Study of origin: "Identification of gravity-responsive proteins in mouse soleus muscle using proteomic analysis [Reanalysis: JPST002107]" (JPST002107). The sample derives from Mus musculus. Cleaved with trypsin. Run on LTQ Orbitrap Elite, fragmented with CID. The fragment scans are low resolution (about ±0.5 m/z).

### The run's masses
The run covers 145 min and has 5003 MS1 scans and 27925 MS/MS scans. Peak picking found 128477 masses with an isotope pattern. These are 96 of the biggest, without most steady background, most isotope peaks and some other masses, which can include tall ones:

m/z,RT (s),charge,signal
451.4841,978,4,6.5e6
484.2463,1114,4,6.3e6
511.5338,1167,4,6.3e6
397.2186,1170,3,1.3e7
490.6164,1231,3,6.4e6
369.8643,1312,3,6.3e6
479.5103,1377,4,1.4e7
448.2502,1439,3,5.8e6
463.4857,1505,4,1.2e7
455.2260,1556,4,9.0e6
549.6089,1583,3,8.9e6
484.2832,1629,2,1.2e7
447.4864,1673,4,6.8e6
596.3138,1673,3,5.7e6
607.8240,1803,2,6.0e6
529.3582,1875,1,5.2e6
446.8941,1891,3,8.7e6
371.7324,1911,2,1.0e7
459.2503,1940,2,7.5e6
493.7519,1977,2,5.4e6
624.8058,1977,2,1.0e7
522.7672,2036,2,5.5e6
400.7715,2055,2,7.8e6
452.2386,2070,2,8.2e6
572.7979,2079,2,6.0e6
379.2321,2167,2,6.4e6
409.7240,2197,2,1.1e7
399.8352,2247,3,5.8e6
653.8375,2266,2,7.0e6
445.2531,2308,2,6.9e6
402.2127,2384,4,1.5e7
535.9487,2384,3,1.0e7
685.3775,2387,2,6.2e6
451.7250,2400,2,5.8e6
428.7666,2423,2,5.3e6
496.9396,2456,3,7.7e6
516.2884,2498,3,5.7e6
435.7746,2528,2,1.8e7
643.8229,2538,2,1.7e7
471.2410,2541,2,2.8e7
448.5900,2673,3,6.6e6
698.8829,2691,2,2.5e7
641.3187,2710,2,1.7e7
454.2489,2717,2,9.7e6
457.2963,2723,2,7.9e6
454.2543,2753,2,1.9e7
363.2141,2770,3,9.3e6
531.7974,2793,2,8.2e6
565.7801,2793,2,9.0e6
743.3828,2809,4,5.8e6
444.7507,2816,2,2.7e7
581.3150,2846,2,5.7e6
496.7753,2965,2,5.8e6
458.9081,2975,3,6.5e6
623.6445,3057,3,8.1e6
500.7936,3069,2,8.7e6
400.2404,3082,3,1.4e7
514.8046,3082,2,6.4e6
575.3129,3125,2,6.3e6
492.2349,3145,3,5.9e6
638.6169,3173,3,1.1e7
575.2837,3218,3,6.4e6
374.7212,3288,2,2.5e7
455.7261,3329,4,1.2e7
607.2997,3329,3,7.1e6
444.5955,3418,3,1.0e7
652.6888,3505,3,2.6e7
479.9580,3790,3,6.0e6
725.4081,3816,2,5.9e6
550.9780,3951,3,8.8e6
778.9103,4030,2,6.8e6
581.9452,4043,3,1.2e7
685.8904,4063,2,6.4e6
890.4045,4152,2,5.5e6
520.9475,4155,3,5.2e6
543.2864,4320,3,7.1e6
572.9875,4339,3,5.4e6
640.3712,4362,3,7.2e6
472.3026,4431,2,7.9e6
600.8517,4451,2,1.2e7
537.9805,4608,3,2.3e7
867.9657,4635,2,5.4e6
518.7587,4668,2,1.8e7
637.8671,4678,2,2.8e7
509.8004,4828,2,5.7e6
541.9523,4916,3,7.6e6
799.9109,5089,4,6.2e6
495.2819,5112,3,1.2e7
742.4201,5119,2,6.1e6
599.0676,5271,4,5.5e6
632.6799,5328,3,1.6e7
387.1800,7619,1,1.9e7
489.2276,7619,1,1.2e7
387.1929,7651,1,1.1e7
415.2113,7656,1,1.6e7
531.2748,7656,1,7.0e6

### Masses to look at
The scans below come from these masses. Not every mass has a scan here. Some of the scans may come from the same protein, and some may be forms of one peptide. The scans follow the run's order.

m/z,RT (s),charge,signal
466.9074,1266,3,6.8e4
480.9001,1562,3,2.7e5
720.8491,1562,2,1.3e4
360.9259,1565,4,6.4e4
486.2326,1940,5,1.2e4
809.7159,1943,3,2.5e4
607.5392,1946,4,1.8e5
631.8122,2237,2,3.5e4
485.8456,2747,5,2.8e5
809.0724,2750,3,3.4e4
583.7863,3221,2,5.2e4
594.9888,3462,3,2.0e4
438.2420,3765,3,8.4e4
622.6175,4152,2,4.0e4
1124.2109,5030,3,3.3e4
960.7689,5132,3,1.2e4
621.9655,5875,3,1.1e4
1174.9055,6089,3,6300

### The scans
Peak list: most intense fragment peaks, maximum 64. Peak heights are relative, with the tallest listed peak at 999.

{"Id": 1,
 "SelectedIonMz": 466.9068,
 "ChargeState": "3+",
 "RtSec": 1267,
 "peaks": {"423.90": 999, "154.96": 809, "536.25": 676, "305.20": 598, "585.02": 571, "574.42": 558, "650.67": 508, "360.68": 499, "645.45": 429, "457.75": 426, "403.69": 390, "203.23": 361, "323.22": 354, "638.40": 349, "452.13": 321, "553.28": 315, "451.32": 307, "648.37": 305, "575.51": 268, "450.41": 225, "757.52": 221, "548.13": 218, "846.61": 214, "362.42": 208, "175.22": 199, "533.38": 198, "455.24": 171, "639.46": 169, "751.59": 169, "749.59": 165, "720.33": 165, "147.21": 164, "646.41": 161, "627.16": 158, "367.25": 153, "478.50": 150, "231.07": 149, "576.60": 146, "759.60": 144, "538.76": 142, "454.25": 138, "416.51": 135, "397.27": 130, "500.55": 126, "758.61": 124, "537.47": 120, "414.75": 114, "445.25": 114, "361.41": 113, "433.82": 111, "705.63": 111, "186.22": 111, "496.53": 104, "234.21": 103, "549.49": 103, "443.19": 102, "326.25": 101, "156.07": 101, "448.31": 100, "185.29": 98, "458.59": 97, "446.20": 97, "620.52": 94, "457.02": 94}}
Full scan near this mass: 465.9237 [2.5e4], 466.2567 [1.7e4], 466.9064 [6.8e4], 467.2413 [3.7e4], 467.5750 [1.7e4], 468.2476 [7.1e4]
Possible peptides:
  VMK(cam)HPTDLDASK 0.35
  VMKH(cam)PTDLDASK 0.25
  (cam)-VMKHPTDLDASK 0.10
The doubt is over which residue is modified.
Identified fragments for the leading candidate:
y1 147.21
a2 203.23
b2 231.07
y2 234.21
y3 305.20
y8^2 423.90
b7^2 433.82
y5 533.38
b9^2 548.13
b4 553.28
y10^2 585.02
b11^2 627.16
y6 648.37
y11^2 650.67
y7 749.59
b6 751.59
y8 846.61

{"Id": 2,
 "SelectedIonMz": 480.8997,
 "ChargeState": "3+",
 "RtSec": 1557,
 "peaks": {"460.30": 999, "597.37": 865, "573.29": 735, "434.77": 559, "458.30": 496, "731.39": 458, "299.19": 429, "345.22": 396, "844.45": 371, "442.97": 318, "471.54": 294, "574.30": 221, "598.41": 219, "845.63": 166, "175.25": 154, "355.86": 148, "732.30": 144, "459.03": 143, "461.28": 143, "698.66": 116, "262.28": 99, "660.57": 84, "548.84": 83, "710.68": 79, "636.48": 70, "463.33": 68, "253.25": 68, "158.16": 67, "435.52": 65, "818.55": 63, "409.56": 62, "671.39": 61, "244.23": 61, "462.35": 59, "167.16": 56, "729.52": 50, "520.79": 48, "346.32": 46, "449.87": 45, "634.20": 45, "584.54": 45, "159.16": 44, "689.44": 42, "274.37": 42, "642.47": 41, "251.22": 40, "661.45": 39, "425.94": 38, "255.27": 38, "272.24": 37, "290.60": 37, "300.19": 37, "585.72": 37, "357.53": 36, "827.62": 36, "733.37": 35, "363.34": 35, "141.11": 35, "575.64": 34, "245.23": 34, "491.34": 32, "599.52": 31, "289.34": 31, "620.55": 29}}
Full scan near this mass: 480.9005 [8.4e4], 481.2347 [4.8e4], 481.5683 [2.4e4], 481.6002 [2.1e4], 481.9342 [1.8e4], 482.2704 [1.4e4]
Possible peptides:
  DREGDSALHDAVR 0.99
Identified fragments:
y1-NH3 158.16
y1 175.25
a2 244.23
b2 272.24
y2 274.37
y5^2 299.19
y3 345.22
y6^2 355.86
y8^2 434.77
y12^3 442.97
b4 458.30
y4 460.30
y4 isotope 461.28
b9^2 491.34
y10^2 520.79
b10^2 548.84
b5 573.29
b5 isotope 574.30
y5 597.37
y5 isotope 598.41
b7 731.39
b7 isotope 732.30
b8 844.45
b8 isotope 845.63

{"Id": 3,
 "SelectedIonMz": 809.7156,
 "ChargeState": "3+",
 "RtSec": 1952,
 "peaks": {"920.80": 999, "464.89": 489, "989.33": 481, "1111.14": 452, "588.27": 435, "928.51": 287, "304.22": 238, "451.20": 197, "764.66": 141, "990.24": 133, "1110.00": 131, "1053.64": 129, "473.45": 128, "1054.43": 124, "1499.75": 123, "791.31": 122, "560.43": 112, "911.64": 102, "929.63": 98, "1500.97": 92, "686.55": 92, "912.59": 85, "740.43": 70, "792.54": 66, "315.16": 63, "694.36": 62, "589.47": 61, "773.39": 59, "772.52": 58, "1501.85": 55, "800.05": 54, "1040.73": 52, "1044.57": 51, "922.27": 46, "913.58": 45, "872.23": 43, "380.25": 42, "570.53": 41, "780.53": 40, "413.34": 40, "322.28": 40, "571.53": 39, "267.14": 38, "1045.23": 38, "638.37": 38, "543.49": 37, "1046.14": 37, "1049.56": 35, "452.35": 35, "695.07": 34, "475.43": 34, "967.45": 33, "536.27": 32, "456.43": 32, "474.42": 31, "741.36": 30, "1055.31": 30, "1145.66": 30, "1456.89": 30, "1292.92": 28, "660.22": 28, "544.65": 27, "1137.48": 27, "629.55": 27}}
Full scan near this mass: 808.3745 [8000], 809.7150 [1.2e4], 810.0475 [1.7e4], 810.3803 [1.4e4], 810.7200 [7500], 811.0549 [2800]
Possible peptides:
  HALEHPEPESEQN(deam)GLERPGSGR 0.90
Identified fragments:
b3-H2O 304.22
b3 322.28
b4 451.20
b4 isotope 452.35
y9^2 464.89
y5 473.45
y5 isotope 474.42
a5 560.43
b5 588.27
y13^2 694.36
y16^2 872.23
b8 or y17-H2O^2 911.64
y17^2 920.80
y9 928.51
y9 isotope 929.63
y18^2 989.33
b9 1040.73
y19^2 1053.64
y20^2 1110.00
y21^2 1145.66
b13 1499.75

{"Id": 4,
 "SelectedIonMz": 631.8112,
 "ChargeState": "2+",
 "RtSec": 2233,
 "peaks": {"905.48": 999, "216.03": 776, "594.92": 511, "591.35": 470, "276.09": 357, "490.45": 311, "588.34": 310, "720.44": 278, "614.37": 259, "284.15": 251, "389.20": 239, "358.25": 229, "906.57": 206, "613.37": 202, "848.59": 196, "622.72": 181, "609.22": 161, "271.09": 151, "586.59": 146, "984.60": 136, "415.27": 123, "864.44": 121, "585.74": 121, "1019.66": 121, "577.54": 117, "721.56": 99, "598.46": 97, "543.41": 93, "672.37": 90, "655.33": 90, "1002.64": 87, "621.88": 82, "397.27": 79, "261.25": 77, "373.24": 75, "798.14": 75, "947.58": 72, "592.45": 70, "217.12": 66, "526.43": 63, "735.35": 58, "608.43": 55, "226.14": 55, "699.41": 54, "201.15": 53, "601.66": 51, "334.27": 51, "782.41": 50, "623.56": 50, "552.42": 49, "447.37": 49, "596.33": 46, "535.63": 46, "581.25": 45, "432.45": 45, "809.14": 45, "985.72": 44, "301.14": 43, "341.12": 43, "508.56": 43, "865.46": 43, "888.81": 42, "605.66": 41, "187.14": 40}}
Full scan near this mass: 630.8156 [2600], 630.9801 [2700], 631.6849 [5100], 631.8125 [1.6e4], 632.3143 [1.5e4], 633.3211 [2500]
Possible peptides:
  (cam)-WNGQETTLTR 0.85
Identified fragments:
a1 216.03
y2 276.09
b2-NH3 341.12
b2 358.25
y3 389.20
b3-H2O 397.27
b3 415.27
y4 490.45
b4-NH3 526.43
b4 543.41
y5 591.35
y5 isotope 592.45
precursor-H2O^2 622.72
b5-NH3 655.33
b5 672.37
y6 720.44
y6 isotope 721.56
y7 848.59
y8 905.48
y8 isotope 906.57
y9-NH3 1002.64
y9 1019.66

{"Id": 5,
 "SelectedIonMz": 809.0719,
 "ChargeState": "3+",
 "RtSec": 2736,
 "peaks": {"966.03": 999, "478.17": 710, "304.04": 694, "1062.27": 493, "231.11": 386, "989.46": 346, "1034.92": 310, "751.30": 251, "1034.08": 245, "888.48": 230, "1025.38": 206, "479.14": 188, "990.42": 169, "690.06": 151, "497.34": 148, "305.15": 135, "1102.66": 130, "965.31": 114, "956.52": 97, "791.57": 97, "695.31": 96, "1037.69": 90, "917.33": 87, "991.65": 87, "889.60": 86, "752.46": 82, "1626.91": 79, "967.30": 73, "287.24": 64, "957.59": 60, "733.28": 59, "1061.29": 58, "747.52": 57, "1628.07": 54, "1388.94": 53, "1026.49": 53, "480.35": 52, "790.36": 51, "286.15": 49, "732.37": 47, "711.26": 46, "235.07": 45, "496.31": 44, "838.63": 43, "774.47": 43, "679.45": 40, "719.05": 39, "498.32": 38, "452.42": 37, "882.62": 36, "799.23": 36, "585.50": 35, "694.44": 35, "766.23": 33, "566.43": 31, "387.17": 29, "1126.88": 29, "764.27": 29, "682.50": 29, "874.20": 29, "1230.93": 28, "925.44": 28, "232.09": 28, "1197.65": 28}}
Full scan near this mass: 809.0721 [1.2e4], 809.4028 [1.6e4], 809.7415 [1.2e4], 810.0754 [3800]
Possible peptides:
  VMKHPTDLDASKITHGQFDER 0.99
Identified fragments:
b2 231.11
y2-H2O 286.15
y2-NH3 287.24
y2 304.04
b4-H2O 478.17
b4-H2O isotope 479.14
b4 496.31
y4 566.43
y18^3 690.06
y12^2 695.31
b13^2 719.05
y6-H2O 733.28
y6 751.30
b7-H2O 791.57
y7 888.48
y7 isotope 889.60
y16^2 917.33
y17-H2O^2 956.52
y17^2 965.31
y8 989.46
y8 isotope 990.42
y18-H2O^2 or y18-NH3^2 1025.38
y18^2 1034.08
b9 1037.69
y9 1102.66

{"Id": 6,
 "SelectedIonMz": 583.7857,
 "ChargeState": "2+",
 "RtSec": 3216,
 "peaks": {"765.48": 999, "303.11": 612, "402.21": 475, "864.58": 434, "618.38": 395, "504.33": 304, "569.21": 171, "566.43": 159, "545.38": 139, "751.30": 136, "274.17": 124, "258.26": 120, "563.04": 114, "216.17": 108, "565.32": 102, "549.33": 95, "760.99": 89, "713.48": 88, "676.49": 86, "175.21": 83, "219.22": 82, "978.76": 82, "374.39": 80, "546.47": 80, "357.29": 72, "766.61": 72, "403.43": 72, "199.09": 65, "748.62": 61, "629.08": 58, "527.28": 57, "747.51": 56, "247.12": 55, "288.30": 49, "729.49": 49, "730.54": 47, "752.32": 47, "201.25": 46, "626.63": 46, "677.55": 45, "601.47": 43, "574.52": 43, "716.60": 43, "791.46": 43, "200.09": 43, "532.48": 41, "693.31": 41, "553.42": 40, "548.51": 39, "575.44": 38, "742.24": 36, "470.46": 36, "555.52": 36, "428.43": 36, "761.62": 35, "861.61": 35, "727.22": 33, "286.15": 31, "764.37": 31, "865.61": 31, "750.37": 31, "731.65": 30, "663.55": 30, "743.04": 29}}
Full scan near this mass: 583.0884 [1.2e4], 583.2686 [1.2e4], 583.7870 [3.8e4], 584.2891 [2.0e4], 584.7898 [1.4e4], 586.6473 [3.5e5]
Possible peptides:
  (cam)-MNVFNTEVR 0.65
  M(cam)NVFNTEVR 0.20
The doubt is over which residue is modified.
Identified fragments for the leading candidate:
y1 175.21
y2 274.17
b2-NH3 286.15
b2 303.11
a3 or y6-H2O^2 374.39
b3 402.21
y4 504.33
b4 549.33
y5 618.38
b6 764.37
y6 765.48
y6 isotope 766.61
y7 864.58
y7 isotope 865.61
y8 978.76

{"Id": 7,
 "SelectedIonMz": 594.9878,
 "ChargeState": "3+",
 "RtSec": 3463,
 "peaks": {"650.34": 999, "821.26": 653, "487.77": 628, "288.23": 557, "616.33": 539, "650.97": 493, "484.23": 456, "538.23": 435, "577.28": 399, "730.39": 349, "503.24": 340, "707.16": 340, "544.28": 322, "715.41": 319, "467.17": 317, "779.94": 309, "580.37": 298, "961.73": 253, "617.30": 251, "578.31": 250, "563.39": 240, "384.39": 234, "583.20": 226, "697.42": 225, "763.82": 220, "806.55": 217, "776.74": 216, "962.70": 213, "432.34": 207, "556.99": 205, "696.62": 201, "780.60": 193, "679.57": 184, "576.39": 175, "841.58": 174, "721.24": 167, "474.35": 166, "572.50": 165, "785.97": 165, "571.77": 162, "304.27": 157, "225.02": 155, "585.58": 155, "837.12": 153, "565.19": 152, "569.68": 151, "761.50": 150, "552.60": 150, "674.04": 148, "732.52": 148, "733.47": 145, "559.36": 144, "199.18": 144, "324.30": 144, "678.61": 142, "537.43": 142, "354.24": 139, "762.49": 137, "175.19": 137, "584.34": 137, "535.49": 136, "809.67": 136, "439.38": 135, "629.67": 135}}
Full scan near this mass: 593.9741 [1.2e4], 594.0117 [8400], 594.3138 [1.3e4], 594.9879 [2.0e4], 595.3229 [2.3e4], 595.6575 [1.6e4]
Possible peptides:
  AANNLIVLGREEAGAER 0.99
Identified fragments:
y1 175.19
y2 304.27
y4 432.34
b5 484.23
y9^2 487.77
y5 503.24
y10^2 544.28
b11^2 576.39
b6-NH3 580.37
y12^2 650.34
y13^2 707.16
y7 761.50
y14^2 763.82
b8 809.67
y15^2 821.26

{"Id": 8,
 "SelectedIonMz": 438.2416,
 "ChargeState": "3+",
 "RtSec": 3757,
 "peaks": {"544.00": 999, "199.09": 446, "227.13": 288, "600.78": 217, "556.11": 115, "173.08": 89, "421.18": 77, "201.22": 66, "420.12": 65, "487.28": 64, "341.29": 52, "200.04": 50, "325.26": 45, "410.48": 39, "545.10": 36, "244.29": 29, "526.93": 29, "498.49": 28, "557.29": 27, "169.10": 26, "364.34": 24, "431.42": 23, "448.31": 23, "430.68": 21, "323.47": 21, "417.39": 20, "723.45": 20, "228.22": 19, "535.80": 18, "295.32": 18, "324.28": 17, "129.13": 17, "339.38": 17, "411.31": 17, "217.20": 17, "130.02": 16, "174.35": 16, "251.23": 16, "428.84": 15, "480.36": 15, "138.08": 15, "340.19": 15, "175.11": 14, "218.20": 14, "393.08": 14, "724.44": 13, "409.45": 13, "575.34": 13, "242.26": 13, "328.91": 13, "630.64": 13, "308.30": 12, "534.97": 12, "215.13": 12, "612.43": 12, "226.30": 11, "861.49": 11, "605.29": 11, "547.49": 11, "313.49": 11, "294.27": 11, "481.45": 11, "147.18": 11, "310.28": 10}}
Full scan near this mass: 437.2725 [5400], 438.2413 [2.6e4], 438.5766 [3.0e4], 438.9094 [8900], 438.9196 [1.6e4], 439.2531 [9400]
Possible peptides:
  LLLLHGADMMAK 0.99
Identified fragments:
a2 199.09
y2-NH3 201.22
b2 227.13
b8^2 417.39
y8^2 430.68
y9^2 487.28
y10^2 544.00
y11^2 600.78

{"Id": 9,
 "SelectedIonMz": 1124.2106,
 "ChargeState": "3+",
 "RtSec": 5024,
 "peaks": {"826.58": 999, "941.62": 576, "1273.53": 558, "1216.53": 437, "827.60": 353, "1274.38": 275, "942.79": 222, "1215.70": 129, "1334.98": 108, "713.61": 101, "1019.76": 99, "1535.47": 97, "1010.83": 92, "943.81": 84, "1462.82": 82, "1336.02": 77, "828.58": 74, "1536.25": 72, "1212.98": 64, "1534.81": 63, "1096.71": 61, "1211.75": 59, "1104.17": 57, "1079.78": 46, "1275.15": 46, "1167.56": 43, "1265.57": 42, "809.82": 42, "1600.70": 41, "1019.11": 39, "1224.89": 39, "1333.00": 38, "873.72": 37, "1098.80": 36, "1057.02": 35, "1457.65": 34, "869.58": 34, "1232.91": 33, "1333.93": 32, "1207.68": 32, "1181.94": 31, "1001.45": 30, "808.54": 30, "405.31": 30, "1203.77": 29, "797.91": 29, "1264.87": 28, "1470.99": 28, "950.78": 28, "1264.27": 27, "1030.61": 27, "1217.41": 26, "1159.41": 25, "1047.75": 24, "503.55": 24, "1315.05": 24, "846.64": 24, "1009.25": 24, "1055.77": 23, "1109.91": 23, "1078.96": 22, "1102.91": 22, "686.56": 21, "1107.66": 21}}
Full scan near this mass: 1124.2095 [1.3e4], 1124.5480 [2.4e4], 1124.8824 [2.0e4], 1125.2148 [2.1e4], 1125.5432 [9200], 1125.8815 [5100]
Possible peptides:
  IGIFSENEEVTDRAYTGREFDDLPLAEQR 0.90
Identified fragments:
y4 503.55
y6 713.61
y7 826.58
y7 isotope 827.60
y8 941.62
y8 isotope 942.79
y17^2 1019.11
y10 1203.77
b21^2 1215.70
b22^2 1273.53
y11 1333.00
y11 isotope 1333.93
b12 1334.98
b12 isotope 1336.02
b27^2 1534.81

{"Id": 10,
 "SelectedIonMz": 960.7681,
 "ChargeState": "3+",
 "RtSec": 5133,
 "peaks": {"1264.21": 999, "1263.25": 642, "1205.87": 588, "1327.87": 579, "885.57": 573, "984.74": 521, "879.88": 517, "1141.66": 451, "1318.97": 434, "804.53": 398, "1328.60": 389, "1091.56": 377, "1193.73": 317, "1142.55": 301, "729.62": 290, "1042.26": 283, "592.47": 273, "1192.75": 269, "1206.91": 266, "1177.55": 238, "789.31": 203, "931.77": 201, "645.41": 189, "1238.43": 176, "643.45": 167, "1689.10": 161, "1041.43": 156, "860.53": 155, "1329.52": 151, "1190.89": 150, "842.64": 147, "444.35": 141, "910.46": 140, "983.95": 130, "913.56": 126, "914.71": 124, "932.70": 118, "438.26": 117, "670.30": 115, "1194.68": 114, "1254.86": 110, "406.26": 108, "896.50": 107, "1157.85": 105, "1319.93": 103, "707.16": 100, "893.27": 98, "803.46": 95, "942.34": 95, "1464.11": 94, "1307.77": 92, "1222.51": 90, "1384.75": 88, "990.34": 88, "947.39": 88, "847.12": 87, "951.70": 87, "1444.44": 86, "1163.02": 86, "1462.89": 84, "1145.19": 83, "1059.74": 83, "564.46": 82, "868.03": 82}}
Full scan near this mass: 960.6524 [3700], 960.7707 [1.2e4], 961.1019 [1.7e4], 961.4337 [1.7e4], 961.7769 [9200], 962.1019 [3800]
Possible peptides:
  LLEN(deam)GATVDFQDRLDC(cam)TAMHWAC(cam)R 0.35
  LLENGATVDFQ(deam)DRLDC(cam)TAMHWAC(cam)R 0.35
The doubt is over which residue is modified.
Identified fragments for the leading candidate:
y3 406.26
y4 592.47
y5 729.62
y12^2 789.31
y6-H2O or y21^3 842.64
y6 860.53
y22^3 885.57
y14^2 910.46
y7-H2O 913.56
y7 931.77
y7 isotope 932.70
y18^2 1141.66
b20^2 1145.19
y9 1192.75
y20^2 1205.87
b21^2 1238.43
y21^2 1263.25
y10 1307.77
y22-H2O^2 1318.97
y22^2 1327.87
b15 1689.10

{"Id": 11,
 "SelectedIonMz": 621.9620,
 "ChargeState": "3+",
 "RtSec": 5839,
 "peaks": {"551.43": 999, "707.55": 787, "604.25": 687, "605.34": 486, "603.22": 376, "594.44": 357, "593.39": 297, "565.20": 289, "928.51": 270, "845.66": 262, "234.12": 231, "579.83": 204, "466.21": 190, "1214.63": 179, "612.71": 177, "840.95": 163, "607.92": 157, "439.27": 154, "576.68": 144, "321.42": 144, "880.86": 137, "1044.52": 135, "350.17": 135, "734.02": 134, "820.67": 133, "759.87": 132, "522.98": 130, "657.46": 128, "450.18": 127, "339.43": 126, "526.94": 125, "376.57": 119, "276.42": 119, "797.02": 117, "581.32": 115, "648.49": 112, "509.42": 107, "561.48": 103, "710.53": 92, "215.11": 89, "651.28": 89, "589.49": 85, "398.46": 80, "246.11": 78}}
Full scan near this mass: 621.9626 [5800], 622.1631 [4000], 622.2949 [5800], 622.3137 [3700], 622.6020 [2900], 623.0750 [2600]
Possible peptides:
  NFDDYMK(carb)SLGVGFATR 0.40
Identified fragments:
y2 or y5^2 276.42
y11-NH3^3 398.46
b8^2 522.98
y5 551.43
b10^2 607.92
b11-H2O^2 648.49
b11^2 657.46
y7 707.55
y8 820.67
b15^2 845.66
b8 1044.52
b10 1214.63

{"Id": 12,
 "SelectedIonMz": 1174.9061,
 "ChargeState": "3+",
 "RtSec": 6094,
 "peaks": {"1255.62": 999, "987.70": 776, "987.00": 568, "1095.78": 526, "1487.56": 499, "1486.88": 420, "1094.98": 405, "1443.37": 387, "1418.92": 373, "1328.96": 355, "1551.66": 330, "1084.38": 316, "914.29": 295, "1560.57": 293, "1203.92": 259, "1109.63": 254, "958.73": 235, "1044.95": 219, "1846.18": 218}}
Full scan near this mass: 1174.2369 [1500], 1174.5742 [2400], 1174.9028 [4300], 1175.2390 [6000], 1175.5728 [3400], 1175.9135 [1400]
Possible peptides:
  ALSMFSDDFGSFMLPHSEPLAFPARPGGQGNIK as its M+1 isotope 0.25
  ALSMFSDDFGSFMLPHSEPLAFPARPGGQGN(deam)IK 0.20
  ALSMFSDDFGSFMLPHSEPLAFPARPGGQ(deam)GNIK 0.10
Identified fragments for the leading candidate:
y19^2 987.00
y30^3 1084.38
y27^2 1443.37
y28^2 1486.88
y29^2 1560.57

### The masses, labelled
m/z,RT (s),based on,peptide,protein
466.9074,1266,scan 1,VMK(cam)HPTDLDASK (only a guess),"Ckmt2, if the peptide is right"
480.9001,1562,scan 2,DREGDSALHDAVR,Ankrd2
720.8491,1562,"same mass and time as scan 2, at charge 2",DREGDSALHDAVR,Ankrd2
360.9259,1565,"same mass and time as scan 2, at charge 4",DREGDSALHDAVR,Ankrd2
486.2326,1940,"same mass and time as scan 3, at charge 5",HALEHPEPESEQN(deam)GLERPGSGR,Ankrd2
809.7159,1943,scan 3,HALEHPEPESEQN(deam)GLERPGSGR,Ankrd2
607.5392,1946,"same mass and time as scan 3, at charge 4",HALEHPEPESEQN(deam)GLERPGSGR,Ankrd2
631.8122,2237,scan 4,(cam)-WNGQETTLTR,Fabp3
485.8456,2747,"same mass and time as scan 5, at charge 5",VMKHPTDLDASKITHGQFDER,Ckmt2
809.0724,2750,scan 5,VMKHPTDLDASKITHGQFDER,Ckmt2
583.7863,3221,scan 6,(cam)-MNVFNTEVR (site uncertain),Atp2a1
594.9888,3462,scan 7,AANNLIVLGREEAGAER,Unc45b
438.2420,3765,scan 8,LLLLHGADMMAK,Ankrd2
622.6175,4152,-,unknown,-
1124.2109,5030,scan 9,IGIFSENEEVTDRAYTGREFDDLPLAEQR,Atp2a1
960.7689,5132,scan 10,LLEN(deam)GATVDFQDRLDC(cam)TAMHWAC(cam)R (only a guess),"Ankrd2, if the peptide is right"
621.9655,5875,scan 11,NFDDYMK(carb)SLGVGFATR (only a guess),"Fabp3, if the peptide is right"
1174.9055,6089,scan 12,ALSMFSDDFGSFMLPHSEPLAFPARPGGQGNIK as its M+1 isotope (only a guess),"Hspb7, if the peptide is right"

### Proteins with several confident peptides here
- Scans 2, 3 and 8: 3 peptides of Ankyrin repeat domain-containing protein 2 (Ankrd2, Q9WV06). These scans cover residues 246-258, 267-278 and 298-319 of its 328 residues. Scan 10 may belong here too.
- Scans 6 and 9: 2 peptides of Sarcoplasmic/endoplasmic reticulum calcium ATPase 1 (Atp2a1, Q8R429). These scans cover residues 452-460 and 639-667 of its 994 residues.